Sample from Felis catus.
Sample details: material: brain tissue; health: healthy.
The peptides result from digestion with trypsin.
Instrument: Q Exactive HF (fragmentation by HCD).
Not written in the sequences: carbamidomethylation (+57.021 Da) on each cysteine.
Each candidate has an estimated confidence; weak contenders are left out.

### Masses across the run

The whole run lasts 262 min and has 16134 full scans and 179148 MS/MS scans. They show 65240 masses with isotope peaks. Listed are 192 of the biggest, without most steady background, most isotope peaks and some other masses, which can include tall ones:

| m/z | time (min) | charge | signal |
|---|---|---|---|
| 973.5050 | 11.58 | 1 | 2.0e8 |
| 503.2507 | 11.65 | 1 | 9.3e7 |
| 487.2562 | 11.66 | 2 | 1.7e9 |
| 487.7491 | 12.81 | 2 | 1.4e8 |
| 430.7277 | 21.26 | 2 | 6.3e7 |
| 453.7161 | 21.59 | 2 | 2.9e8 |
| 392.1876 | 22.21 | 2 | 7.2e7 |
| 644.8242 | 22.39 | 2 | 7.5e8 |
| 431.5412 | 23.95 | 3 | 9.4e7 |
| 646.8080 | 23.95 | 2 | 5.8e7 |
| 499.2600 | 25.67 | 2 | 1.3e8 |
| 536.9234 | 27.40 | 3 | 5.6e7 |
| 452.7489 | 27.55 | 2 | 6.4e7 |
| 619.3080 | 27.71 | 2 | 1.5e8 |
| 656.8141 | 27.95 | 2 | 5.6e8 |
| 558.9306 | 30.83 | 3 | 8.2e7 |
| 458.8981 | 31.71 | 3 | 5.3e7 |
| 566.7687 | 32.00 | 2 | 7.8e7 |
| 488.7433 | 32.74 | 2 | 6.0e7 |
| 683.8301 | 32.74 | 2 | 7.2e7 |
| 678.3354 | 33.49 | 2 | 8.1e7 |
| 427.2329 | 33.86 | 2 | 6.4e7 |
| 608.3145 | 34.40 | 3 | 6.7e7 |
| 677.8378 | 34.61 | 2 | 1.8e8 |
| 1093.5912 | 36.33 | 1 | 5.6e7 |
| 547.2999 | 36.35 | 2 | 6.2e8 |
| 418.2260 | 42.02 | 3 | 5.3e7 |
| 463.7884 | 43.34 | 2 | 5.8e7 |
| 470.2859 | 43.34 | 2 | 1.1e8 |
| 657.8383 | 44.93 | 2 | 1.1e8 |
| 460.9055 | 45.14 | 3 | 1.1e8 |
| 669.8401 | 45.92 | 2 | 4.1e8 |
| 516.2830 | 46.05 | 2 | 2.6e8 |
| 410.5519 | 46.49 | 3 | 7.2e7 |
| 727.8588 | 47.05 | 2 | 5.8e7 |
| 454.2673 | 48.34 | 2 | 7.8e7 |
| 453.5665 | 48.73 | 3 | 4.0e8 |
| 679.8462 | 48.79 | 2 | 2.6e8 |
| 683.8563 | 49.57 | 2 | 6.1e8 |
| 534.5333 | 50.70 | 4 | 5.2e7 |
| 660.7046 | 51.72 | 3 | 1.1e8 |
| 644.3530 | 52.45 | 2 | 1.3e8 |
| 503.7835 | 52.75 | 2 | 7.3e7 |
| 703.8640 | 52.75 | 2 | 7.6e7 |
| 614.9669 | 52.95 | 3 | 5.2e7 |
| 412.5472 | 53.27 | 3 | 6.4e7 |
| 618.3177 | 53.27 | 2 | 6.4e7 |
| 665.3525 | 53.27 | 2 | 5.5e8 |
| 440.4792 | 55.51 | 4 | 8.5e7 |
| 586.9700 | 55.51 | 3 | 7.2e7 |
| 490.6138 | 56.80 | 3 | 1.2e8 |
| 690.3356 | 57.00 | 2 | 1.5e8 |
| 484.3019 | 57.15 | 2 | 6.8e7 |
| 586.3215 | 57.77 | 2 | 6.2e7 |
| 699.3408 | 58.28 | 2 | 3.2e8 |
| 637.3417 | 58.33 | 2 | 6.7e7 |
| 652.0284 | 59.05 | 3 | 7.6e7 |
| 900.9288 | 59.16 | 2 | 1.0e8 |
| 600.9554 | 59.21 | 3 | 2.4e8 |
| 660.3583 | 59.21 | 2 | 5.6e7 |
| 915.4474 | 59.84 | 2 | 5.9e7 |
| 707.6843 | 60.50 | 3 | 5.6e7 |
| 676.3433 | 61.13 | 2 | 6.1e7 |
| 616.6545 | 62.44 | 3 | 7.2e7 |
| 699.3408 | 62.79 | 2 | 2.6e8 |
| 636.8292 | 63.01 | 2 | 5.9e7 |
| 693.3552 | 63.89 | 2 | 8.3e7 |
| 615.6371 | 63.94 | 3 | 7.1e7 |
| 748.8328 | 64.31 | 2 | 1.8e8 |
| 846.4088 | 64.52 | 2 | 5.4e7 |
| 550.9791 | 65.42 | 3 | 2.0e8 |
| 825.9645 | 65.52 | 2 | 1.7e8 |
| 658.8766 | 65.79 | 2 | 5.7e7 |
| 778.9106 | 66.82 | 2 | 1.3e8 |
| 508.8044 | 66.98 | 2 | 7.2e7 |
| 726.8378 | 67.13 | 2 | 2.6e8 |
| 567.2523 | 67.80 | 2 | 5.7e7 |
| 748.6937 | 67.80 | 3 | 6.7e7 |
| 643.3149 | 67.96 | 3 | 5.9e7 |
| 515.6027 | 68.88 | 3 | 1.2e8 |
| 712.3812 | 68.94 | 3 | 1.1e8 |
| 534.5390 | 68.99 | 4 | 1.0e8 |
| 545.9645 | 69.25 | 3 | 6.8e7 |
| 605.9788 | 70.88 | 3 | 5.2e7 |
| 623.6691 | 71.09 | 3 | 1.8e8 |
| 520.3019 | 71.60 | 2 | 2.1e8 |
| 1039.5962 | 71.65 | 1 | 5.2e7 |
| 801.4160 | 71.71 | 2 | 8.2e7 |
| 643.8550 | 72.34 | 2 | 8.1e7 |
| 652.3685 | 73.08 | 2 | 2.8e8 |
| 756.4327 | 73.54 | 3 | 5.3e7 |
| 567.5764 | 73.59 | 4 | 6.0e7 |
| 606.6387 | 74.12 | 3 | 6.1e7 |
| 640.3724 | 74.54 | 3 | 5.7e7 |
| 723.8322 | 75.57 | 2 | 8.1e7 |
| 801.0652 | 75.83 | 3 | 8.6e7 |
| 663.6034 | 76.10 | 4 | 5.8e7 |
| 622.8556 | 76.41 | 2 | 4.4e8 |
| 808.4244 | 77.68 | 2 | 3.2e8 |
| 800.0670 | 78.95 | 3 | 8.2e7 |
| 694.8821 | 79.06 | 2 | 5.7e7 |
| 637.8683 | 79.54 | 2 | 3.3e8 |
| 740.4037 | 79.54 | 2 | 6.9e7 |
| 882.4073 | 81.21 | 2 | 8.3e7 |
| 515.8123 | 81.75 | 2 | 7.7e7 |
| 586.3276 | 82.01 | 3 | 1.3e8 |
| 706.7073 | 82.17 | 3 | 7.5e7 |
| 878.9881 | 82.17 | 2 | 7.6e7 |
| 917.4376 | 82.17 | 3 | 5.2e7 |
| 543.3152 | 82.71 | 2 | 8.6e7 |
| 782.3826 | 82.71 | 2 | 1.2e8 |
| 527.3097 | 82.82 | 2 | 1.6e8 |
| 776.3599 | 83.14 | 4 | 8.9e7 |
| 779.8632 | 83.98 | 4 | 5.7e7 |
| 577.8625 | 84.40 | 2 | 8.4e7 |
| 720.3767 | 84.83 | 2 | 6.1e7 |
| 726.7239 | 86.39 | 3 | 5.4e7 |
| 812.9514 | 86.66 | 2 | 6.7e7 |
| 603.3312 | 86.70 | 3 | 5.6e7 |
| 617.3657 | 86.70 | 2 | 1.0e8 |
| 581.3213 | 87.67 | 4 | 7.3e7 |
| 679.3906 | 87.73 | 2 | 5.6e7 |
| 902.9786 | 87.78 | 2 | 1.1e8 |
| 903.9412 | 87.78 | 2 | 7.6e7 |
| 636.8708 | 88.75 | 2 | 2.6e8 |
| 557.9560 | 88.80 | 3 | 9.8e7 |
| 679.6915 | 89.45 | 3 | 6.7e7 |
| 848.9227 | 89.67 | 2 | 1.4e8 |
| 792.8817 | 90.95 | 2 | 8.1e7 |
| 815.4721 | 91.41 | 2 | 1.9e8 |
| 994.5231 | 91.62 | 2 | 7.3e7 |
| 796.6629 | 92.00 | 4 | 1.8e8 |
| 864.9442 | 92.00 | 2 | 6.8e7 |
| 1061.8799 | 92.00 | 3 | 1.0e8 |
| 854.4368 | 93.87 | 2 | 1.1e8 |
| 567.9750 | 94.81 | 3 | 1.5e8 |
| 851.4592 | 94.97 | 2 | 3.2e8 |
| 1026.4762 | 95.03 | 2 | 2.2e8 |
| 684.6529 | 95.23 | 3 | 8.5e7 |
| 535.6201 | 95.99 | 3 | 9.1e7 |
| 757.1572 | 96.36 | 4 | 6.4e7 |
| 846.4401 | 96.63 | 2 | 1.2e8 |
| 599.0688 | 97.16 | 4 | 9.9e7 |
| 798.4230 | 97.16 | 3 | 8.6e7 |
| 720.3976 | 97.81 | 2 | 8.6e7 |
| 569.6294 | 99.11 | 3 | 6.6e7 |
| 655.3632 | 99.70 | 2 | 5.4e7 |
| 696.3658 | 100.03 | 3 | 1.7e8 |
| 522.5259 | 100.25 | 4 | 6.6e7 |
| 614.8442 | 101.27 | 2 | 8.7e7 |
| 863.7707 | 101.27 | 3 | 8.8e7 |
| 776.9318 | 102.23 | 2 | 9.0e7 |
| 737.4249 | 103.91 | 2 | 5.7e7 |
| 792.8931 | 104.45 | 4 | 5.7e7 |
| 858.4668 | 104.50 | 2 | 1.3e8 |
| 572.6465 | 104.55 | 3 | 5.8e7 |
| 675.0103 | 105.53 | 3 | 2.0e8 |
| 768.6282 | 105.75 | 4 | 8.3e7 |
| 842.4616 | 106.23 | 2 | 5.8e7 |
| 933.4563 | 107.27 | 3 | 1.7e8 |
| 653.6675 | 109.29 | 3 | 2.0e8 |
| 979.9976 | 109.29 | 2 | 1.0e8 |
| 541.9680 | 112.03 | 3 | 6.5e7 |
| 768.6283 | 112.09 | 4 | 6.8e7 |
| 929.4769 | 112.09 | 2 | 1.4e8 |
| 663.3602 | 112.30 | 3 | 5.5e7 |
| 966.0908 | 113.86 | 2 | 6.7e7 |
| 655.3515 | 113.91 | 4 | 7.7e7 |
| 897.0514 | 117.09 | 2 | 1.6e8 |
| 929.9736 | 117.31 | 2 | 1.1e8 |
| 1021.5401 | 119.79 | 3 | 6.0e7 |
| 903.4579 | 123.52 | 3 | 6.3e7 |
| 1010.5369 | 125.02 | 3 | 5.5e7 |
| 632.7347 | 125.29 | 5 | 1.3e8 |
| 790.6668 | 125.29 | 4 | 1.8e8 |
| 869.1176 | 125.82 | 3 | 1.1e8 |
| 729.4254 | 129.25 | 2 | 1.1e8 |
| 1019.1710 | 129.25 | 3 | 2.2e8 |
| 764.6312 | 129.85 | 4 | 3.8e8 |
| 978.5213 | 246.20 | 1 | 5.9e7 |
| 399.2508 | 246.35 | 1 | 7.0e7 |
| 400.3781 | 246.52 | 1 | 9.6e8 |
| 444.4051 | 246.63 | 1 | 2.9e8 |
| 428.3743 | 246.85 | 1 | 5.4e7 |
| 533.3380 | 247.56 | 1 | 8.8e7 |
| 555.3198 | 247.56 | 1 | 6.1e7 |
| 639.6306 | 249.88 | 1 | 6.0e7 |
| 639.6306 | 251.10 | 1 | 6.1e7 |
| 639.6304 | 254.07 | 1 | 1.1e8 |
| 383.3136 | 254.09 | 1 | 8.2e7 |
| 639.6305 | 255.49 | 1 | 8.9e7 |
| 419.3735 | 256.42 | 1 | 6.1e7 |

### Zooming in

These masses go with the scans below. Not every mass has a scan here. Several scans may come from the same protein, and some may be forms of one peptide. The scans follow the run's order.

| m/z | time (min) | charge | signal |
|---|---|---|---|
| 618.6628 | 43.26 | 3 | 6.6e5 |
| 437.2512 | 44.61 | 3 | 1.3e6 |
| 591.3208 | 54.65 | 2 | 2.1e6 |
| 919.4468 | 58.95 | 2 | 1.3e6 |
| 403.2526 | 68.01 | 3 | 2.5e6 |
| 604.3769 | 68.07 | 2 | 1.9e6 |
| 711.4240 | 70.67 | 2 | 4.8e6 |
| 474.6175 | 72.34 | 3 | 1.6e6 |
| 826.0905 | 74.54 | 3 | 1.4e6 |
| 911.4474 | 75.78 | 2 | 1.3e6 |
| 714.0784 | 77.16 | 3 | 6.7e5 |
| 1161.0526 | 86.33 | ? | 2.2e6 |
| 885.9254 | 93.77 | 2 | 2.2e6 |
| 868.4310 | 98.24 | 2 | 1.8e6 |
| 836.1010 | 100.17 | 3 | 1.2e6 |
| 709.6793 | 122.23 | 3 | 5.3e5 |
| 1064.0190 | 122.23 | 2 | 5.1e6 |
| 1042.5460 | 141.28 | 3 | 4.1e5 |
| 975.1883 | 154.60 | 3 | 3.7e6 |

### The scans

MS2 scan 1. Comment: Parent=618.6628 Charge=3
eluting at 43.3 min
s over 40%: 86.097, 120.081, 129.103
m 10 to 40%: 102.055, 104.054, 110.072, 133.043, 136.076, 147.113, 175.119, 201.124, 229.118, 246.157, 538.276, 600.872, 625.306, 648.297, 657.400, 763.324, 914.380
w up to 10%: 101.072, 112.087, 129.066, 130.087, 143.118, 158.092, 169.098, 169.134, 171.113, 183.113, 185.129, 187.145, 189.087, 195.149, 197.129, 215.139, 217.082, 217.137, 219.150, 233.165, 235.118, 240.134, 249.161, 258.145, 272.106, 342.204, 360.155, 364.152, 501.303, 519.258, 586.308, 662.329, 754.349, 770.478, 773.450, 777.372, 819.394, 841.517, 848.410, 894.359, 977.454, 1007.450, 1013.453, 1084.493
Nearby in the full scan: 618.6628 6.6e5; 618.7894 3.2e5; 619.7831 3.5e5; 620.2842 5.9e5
Ranking:
  KTTGLVGLAVCESPHER (firm)
Protein: NADH dehydrogenase [ubiquinone] 1 alpha subcomplex subunit 5 (NDUFA5, A0ABI7W182)
Assignments:
86.097	immonium L/I
175.119	y1
110.072	immonium H
914.380	y7
538.276	y4
625.306	y5
133.043	immonium C(cam)
657.400	b7
102.055	immonium E
754.349	y6
841.517	b9
112.087	immonium R-NH3
158.092	y1-NH3
1013.453	y8
770.478	b8
501.303	b5
1084.493	y9
Further peaks fit a co-eluting peptide: LDLMDEGTDAR (2+), giving b2 229.118, y2 246.157, b3 342.204, y6 648.297, y7 763.324, y8 894.359, y9 1007.450

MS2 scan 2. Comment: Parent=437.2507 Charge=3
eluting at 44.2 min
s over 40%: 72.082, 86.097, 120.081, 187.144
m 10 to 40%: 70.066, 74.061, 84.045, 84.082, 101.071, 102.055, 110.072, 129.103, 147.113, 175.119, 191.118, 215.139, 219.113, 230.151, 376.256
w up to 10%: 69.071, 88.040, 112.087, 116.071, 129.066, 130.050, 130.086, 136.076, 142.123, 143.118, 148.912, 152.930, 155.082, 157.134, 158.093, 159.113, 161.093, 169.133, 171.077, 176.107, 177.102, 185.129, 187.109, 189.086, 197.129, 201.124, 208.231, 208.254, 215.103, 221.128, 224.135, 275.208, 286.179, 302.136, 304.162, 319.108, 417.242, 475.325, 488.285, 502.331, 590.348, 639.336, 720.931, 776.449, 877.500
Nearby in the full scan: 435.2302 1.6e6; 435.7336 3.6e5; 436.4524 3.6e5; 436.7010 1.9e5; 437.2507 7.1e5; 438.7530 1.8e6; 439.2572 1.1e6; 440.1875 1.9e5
Ranking:
  TLAFTSVDVTKK (firm)
Protein: Thioesterase domain-containing protein (ACOT13, A0ABI7ZDU6)
Assignments:
86.097	immonium L/I
187.144	a2
120.081	immonium F
72.082	immonium V
129.103	y1-H2O
191.118	internal AF-CO
74.061	y1(2+)
84.082	immonium K-NH3
215.139	b2
230.151	internal TK
219.113	internal AF
147.113	y1
376.256	y3
130.086	y1-NH3
590.348	y5
159.113	internal SV-CO
157.134	internal LA-CO
275.208	y2
187.109	internal SV
286.179	b3
475.325	y4
189.086	internal TS
302.136	internal SVD
197.129	b2-H2O
185.129	internal LA
201.124	internal VT
215.103	internal VD
88.040	immonium D
776.449	y7
877.500	y8
161.093	internal TS-CO
171.077	internal TS-H2O

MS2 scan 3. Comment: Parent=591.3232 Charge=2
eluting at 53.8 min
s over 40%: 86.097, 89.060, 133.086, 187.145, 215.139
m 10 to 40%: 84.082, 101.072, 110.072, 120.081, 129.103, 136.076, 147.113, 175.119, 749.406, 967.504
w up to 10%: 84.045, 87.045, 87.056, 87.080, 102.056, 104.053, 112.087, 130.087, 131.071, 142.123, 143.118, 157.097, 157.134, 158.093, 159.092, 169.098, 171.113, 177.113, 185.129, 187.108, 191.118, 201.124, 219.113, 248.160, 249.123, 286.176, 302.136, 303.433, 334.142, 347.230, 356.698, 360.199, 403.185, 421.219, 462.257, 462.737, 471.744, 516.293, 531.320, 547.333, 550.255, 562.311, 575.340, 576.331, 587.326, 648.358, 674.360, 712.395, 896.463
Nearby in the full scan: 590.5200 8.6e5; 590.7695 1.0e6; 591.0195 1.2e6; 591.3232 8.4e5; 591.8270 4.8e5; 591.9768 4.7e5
Relative to scan 2, this peptide measures about 128.10 Da lighter. The peaks in common include that scan's b2, b3 and y1. Moved by the same mass: that scan's y3 to 248.160 (y2 here), y4 to 347.230 (y3 here), y5 to 462.257 (y4 here), y7 to 648.358 (y6 here), y8 to 749.406 (y7 here).
Ranking:
  TLAFTSVDVTK (firm)
Protein: Thioesterase domain-containing protein (ACOT13, A0ABI7ZDU6)
Assignments:
187.145	a2
215.139	b2
86.097	immonium L/I
120.081	immonium F
129.103	y1-H2O
84.082	immonium K-NH3
967.504	y9
147.113	y1
749.406	y7
286.176	b3
248.160	y2
347.230	y3
648.358	y6
462.257	y4
130.087	y1-NH3
403.185	internal TSVD
191.118	internal AF-CO
219.113	internal AF
249.123	internal FT
302.136	internal SVD
187.108	internal SV
201.124	internal VT
185.129	internal LA
157.134	internal LA-CO
169.098	internal SV-H2O

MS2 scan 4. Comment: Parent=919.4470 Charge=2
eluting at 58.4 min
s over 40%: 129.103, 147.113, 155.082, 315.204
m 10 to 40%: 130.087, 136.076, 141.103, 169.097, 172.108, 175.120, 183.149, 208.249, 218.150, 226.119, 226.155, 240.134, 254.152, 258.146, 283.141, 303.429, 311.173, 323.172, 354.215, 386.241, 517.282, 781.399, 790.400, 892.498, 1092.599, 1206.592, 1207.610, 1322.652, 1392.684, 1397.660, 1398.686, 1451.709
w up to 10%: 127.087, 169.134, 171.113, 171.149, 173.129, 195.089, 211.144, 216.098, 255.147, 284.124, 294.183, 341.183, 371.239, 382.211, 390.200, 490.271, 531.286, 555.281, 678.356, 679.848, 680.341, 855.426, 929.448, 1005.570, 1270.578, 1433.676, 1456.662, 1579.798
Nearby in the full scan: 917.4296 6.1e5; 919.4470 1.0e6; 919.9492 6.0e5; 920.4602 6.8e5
Ranking:
  GAPGVSVDM(ox)NITYMAPAK (firm)
Protein: Thioesterase domain-containing protein (ACOT13, A0ABI7ZDU6)
Assignments:
129.103	y1-H2O
315.204	y3
147.113	y1
386.241	y4
254.152	internal PGV
283.141	b4
781.399	y7
136.076	immonium Y
1392.684	y13-CH4SO
218.150	y2
517.282	y5
240.134	internal APA
1206.592	y11-CH4SO
130.087	y1-NH3
354.215	a5
226.119	b3
341.183	internal PGVS
382.211	b5
1270.578	y11
555.281	internal PGVSVD
680.341	y6
255.147	a4

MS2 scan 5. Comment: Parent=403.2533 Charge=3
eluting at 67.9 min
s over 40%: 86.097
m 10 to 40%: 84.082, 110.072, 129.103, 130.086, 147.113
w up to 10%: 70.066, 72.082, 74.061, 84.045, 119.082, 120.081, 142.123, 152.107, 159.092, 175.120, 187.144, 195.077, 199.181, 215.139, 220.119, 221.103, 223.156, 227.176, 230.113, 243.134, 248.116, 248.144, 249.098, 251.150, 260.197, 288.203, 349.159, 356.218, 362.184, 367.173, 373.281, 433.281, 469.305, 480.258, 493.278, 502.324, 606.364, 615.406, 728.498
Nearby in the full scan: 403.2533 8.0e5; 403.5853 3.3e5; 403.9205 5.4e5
Ranking:
  LTQHLLELLK (firm)
Protein: Thioesterase domain-containing protein (ACOT13, A0ABI7ZDU6)
Assignments:
86.097	immonium L/I
110.072	immonium H
147.113	y1
84.082	immonium K-NH3
130.086	y1-NH3
129.103	y1-H2O
74.061	y1(2+)
260.197	y2
356.218	internal LLE
251.150	internal HL
243.134	internal LE
367.173	internal TQH
433.281	y7(2+)
187.144	y3(2+)
84.045	immonium E-H2O
615.406	y5
493.278	internal HLLE
480.258	b4
215.139	b2
223.156	internal HL-CO
227.176	internal LL
230.113	internal TQ
199.181	internal LL-CO
373.281	y3
469.305	internal LLEL
728.498	y6
502.324	y4

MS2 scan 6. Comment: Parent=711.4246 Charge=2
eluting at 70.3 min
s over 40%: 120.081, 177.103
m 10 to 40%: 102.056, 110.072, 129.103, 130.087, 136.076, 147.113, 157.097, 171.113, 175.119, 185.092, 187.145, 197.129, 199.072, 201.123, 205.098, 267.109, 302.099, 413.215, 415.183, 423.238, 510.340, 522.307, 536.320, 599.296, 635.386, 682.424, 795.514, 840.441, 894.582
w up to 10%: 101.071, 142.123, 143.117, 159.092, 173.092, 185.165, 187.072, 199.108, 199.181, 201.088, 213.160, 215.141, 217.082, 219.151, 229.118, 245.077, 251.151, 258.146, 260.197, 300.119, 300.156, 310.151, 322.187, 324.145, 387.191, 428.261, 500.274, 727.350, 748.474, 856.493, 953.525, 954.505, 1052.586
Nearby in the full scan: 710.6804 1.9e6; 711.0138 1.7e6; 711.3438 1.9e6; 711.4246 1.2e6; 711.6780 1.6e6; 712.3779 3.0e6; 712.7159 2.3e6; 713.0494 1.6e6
Ranking:
  IGEDIVITAHILK (firm)
Protein: Thioesterase domain-containing protein (ACOT13, A0ABI7ZDU6)
Assignments:
129.103	y1-H2O
110.072	immonium H
171.113	b2
302.099	internal GED
415.183	b4
102.056	immonium E
795.514	y7
147.113	y1
894.582	y8
423.238	internal ITAH
130.087	y1-NH3
682.424	y6
510.340	y4
310.151	internal TAH
300.156	b3
387.191	a4
143.117	a2
260.197	y2
322.187	internal AHI

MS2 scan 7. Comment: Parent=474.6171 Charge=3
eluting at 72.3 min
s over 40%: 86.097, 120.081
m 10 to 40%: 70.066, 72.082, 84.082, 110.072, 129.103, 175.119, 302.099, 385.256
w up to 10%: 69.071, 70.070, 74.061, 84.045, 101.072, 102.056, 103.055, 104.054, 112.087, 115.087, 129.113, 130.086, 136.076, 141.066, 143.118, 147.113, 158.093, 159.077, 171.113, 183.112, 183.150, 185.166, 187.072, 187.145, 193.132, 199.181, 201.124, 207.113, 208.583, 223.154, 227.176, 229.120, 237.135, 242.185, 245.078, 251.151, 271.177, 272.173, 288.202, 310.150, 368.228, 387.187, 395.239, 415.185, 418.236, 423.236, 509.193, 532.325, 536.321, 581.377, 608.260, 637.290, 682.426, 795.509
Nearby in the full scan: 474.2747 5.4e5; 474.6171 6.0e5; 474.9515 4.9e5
The same neutral mass as scan 6, in a different charge state, but 2 min later. The peaks in common include scan 6's b2, b4, y1, y6 and y7.
Ranking:
  IGEDIVITAHILK (firm)
Protein: Thioesterase domain-containing protein (ACOT13, A0ABI7ZDU6)
Assignments:
86.097	immonium L/I
72.082	immonium V
129.103	y1-H2O
110.072	immonium H
302.099	internal GED
84.082	immonium K-NH3
423.236	internal ITAH
310.150	internal TAH
147.113	y1
102.056	immonium E
84.045	immonium E-H2O
415.185	b4
682.426	y6
171.113	b2
387.187	a4
130.086	y1-NH3
795.509	y7
74.061	y1(2+)
187.145	y3(2+)
143.118	a2
581.377	y5
242.185	y2-H2O

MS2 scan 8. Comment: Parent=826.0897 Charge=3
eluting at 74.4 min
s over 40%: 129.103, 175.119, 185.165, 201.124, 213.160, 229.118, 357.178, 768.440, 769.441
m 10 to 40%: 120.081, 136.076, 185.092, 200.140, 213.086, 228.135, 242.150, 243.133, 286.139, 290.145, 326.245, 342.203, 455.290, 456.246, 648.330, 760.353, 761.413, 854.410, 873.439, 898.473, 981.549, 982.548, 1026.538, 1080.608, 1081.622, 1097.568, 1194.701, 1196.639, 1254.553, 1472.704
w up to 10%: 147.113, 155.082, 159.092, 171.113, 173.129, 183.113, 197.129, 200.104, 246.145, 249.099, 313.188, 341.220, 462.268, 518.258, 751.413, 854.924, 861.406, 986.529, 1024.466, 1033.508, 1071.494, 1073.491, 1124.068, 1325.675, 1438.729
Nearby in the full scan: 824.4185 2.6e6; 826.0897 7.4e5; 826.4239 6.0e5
Ranking:
  VLKEDALPDLKTEYEVDLDDR (good)
Protein: Ig-like domain-containing protein (A0ABI8AEV8)
Assignments:
769.441	b7
185.165	a2
175.119	y1
213.160	b2
136.076	immonium Y
290.145	y2
1254.553	y10
854.410	y14(2+)
518.258	y4
861.406	y7
1024.466	y8

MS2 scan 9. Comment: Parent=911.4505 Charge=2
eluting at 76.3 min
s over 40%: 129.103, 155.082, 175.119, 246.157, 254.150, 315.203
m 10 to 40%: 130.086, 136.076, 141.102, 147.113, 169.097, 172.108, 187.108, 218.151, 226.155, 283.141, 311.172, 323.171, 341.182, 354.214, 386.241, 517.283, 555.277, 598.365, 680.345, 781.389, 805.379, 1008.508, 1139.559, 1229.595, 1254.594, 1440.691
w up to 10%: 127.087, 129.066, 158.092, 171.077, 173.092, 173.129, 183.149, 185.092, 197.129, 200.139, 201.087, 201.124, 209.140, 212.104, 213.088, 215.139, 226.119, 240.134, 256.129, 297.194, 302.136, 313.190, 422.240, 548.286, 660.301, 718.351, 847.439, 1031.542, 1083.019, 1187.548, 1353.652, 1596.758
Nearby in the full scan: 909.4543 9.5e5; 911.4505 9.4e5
Against scan 4, this peptide measures about 15.99 Da lighter. The peaks in common include scan 4's b4, y1, y2, y3, y4, y5, y6 and y7. Moved by the same mass: scan 4's y11 to 1254.594.
Ranking:
  GAPGVSVDMNITYMAPAK (firm)
Protein: Thioesterase domain-containing protein (ACOT13, A0ABI7ZDU6)
Assignments:
315.203	y3
129.103	y1-H2O
254.150	internal PGV
136.076	immonium Y
147.113	y1
386.241	y4
1254.594	y11
283.141	b4
1440.691	y13
130.086	y1-NH3
781.389	y7
517.283	y5
555.277	internal PGVSVD
341.182	internal PGVS
1139.559	y10
680.345	y6
218.151	y2
226.119	b3
1353.652	y12
201.124	y2-NH3
240.134	internal APA
200.139	y2-H2O
297.194	y3-H2O
302.136	internal SVD
129.066	b2

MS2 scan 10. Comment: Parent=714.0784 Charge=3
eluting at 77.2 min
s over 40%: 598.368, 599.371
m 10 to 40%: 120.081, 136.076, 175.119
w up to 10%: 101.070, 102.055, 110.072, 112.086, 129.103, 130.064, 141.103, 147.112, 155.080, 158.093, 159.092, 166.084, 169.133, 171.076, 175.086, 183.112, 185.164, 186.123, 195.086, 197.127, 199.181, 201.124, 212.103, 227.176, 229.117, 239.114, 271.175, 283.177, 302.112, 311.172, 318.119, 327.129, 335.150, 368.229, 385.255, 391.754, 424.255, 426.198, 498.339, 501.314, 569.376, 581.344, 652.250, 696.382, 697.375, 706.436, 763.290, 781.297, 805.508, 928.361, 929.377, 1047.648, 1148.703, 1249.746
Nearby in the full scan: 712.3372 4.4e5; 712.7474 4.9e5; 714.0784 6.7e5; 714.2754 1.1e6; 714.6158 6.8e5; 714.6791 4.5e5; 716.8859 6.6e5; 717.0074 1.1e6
Ranking:
  LIIWDSYTTNKVHAIPLR (firm)
Protein: G protein subunit beta 1 (GNB1, A0ABI8AFA2)
Assignments:
175.119	y1
136.076	immonium Y
199.181	a2
110.072	immonium H
227.176	b2
385.255	y3
706.436	y6
159.092	immonium W
158.093	y1-NH3
805.508	y7
271.175	y2-NH3
112.086	immonium R-NH3
569.376	y5
498.339	y4
1047.648	y9
368.229	y3-NH3
1148.703	y10
1249.746	y11

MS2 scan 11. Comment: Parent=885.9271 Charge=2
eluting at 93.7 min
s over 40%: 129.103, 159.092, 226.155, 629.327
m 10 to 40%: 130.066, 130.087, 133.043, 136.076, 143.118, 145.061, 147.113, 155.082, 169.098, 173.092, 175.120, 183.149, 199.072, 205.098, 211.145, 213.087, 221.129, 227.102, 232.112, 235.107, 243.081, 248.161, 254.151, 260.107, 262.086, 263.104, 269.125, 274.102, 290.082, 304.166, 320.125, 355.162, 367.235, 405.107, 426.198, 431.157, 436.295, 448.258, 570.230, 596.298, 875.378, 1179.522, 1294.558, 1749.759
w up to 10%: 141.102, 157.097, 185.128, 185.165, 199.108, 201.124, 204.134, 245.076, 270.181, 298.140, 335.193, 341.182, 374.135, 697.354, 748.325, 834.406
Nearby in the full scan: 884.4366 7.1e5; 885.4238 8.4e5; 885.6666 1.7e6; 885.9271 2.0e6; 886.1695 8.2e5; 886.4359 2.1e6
Ranking:
  SGEYWCVFLPEQAGK (good)
Protein: Ig-like domain-containing protein (A0ABI8AEV8)
Assignments:
129.103	y1-H2O
629.327	y6
159.092	immonium W
136.076	immonium Y
133.043	immonium C(cam)
147.113	y1
274.102	b3
130.087	y1-NH3
145.061	b2
204.134	y2

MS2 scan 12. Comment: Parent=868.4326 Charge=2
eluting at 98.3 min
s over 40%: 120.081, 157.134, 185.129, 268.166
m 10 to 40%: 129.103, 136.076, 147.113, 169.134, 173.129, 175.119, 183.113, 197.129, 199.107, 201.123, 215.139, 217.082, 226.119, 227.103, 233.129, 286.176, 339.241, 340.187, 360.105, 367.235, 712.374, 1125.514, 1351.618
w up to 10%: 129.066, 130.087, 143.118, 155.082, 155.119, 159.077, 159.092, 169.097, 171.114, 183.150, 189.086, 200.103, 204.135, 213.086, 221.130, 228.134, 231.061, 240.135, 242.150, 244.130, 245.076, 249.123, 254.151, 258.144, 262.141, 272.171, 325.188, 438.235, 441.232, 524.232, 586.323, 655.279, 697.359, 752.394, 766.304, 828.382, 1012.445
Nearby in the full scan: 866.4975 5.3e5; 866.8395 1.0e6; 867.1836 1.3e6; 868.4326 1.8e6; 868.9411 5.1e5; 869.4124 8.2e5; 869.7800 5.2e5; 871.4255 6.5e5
Ranking: no reliable match

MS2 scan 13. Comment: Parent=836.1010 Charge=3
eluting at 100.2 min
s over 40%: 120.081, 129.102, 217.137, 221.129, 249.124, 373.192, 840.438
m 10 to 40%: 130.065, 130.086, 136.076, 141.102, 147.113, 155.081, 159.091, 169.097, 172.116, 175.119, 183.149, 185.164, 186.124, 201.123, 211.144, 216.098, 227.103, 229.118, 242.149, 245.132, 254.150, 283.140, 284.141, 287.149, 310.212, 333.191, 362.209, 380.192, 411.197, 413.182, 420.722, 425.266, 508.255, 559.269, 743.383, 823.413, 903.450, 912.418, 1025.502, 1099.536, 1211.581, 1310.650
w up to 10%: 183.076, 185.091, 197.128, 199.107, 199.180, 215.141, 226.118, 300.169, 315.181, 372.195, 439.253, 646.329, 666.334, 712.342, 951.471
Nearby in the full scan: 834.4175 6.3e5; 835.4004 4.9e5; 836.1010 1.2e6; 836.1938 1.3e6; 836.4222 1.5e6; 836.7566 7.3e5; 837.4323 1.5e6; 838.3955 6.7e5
Ranking:
  MIQWKPWEPLVEEPPANQWK (firm)
Protein: NADH dehydrogenase [ubiquinone] 1 alpha subcomplex subunit 5 (NDUFA5, A0ABI7W182)
Assignments:
840.438	y7
217.137	a2
129.102	y1-H2O
373.192	b3
159.091	immonium W
743.383	y6
245.132	b2
420.722	y7(2+)
413.182	internal PWE
147.113	y1
310.212	internal PLV
559.269	b4
130.086	y1-NH3
411.197	internal PANQ
283.140	internal PAN
1099.536	b8
823.413	y7-NH3
380.192	internal PPAN
333.191	y2
315.181	y2-H2O
951.471	y8-H2O
439.253	internal EPLV
646.329	y5
372.195	y6(2+)
Further peaks fit a co-eluting peptide: TFLVWINEEDHLR (2+), giving y1 175.119, b2 249.124, b3 362.209, y7 912.418, y8 1025.502, y9 1211.581, y10 1310.650

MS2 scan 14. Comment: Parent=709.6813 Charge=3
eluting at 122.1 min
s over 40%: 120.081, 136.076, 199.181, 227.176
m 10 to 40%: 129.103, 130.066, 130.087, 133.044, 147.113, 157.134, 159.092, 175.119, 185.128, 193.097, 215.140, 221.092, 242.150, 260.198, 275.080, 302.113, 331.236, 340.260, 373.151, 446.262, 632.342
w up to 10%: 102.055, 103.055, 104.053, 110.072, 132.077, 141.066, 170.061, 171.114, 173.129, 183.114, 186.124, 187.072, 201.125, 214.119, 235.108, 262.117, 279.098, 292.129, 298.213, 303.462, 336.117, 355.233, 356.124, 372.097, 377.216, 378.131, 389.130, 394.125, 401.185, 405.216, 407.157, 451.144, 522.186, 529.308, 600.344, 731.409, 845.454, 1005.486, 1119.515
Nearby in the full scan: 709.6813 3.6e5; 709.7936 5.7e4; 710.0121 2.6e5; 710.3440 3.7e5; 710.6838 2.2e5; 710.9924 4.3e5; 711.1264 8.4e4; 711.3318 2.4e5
Ranking:
  LLLAGYDDFNCNVWDALK (firm)
Protein: G protein subunit beta 1 (GNB1, A0ABI8AFA2)
Assignments:
120.081	immonium F
199.181	a2
227.176	b2
136.076	immonium Y
147.113	y1
632.342	y5
129.103	y1-H2O
373.151	internal WDA
193.097	internal GY-CO
331.236	y3
159.092	immonium W
446.262	y4
130.087	y1-NH3
275.080	internal NC
133.044	immonium C(cam)
260.198	y2
157.134	internal LA-CO
185.128	internal LA
340.260	b3
302.113	internal WD
242.150	internal LAG
221.092	internal GY
845.454	y7
731.409	y6
186.124	internal NV-CO
407.157	internal AGYD
298.213	internal LLA
292.129	internal AGY
279.098	internal YD
394.125	internal YDD
336.117	internal GYD
401.185	internal VWD
451.144	internal GYDD
355.233	internal LLAG
214.119	internal NV
187.072	internal DA
262.117	internal FN
1005.486	y8
378.131	internal DDF
405.216	internal LAGY

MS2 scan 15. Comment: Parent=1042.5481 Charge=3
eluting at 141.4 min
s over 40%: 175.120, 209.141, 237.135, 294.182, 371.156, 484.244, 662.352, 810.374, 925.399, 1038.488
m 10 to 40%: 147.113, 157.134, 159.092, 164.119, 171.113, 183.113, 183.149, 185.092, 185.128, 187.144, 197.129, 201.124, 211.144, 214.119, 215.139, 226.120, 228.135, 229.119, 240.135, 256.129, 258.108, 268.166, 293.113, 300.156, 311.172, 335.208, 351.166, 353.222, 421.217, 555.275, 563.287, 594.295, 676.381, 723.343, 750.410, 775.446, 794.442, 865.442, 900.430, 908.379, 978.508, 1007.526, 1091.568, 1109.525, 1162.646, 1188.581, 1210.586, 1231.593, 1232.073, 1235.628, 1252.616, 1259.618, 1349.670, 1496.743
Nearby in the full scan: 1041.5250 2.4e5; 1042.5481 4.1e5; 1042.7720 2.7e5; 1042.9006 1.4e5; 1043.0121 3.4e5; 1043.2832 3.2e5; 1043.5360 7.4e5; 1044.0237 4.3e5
Ranking:
  (pyro)-QKLEAQLTENNIVKEELALLDGSNVVFK (good)
Protein: Prefoldin subunit 6 (PFDN6, A0ABI8ABY3)
Assignments:
294.182	y2
147.113	y1
197.129	y3(2+)
240.135	b2
353.222	b3
335.208	b3-H2O
865.442	y8
750.410	y7
1162.646	y11
794.442	b7
1252.616	b11

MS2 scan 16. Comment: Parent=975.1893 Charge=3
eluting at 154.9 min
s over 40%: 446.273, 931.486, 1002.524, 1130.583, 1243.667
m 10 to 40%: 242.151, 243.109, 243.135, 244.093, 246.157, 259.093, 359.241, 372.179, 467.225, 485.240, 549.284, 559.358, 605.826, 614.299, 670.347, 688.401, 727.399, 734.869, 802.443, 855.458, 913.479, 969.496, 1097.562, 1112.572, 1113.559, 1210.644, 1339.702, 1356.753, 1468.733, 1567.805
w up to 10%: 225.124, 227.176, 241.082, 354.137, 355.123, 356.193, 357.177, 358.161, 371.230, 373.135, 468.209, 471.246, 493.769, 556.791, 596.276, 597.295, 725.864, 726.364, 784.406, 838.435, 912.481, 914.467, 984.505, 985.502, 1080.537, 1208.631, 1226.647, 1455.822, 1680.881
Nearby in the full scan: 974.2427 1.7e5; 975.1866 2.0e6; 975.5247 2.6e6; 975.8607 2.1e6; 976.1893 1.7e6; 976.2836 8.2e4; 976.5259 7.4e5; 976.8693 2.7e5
Ranking:
  KLEDQLQGGQLEEVILQAENELSLAR (firm)
Protein: NADH dehydrogenase [ubiquinone] 1 alpha subcomplex subunit 5 (NDUFA5, A0ABI7W182)
Assignments:
1002.524	y9
1130.583	y10
1243.667	y11
931.486	y8
446.273	y4
802.443	y7
1356.753	y12
1097.562	b10
855.458	b7
1113.559	y10-NH3
559.358	y5
246.157	y2
727.399	b6
734.869	b13(2+)
242.151	internal QL
1468.733	b13
1567.805	b14
1112.572	y10-H2O
1210.644	b11
259.093	internal EE
243.135	internal LE
359.241	y3
243.109	internal QGG
670.347	b12(2+)
244.093	internal DQ
372.179	internal LEE
605.826	b11(2+)
688.401	y6
549.284	b10(2+)
969.496	b9
485.240	internal DQLQ
913.479	y8-H2O
784.406	b14(2+)
1680.881	b15
1455.822	y13
726.364	b13-H2O(2+) iso1
358.161	internal LED
371.230	b3
556.791	y10-H2O(2+)
241.082	internal EE-H2O
1226.647	y11-NH3
985.502	y9-NH3
912.481	b8
356.193	internal LQGG
838.435	b7-NH3
914.467	y8-NH3
225.124	internal LE-H2O
227.176	internal IL
597.295	b5-NH3
373.135	internal EDQ
471.246	internal LEEV
1080.537	b10-NH3
725.864	b13-H2O(2+)
355.123	internal EDQ-H2O
357.177	internal DQL
984.505	y9-H2O

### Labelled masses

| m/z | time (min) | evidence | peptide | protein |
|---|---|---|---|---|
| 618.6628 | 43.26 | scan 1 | KTTGLVGLAVCESPHER | NDUFA5 |
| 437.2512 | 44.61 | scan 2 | TLAFTSVDVTKK | ACOT13 |
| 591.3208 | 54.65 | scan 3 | TLAFTSVDVTK | ACOT13 |
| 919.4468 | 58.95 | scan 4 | GAPGVSVDM(ox)NITYMAPAK | ACOT13 |
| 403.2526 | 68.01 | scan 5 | LTQHLLELLK | ACOT13 |
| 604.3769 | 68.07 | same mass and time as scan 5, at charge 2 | LTQHLLELLK | ACOT13 |
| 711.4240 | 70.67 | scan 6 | IGEDIVITAHILK | ACOT13 |
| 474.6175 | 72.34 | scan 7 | IGEDIVITAHILK | ACOT13 |
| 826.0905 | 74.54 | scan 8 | VLKEDALPDLKTEYEVDLDDR | Ig-like domain-containing protein (A0ABI8AEV8) |
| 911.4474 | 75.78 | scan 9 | GAPGVSVDMNITYMAPAK | ACOT13 |
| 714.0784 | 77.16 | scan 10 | LIIWDSYTTNKVHAIPLR | GNB1 |
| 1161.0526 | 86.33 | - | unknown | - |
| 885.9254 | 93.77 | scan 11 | SGEYWCVFLPEQAGK | Ig-like domain-containing protein (A0ABI8AEV8) |
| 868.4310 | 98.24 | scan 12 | unknown | - |
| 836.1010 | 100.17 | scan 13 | MIQWKPWEPLVEEPPANQWK | NDUFA5 |
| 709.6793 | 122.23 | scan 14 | LLLAGYDDFNCNVWDALK | GNB1 |
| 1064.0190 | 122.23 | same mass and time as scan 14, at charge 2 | LLLAGYDDFNCNVWDALK | GNB1 |
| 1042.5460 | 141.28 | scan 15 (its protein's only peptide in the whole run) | (pyro)-QKLEAQLTENNIVKEELALLDGSNVVFK | PFDN6 (rests on one peptide) |
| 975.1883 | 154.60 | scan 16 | KLEDQLQGGQLEEVILQAENELSLAR | NDUFA5 |

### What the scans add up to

- Scans 1, 13 and 16: 3 peptides of NADH dehydrogenase [ubiquinone] 1 alpha subcomplex subunit 5 (NDUFA5, A0ABI7W182). These scans cover residues 7-23, 67-92 and 94-113 of its 117 residues.
- Scans 2, 3, 4, 5, 6, 7 and 9: 5 peptides of Thioesterase domain-containing protein (ACOT13, A0ABI7ZDU6). These scans cover residues 4-13, 78-108 and 112-123 of its 145 residues.
- Scans 8 and 11: 2 peptides of Ig-like domain-containing protein (A0ABI8AEV8). These scans cover residues 110-145 of its 349 residues.
- Scans 10 and 14: 2 peptides of G protein subunit beta 1 (GNB1, A0ABI8AFA2). These scans cover residues 79-96 and 284-301 of its 372 residues.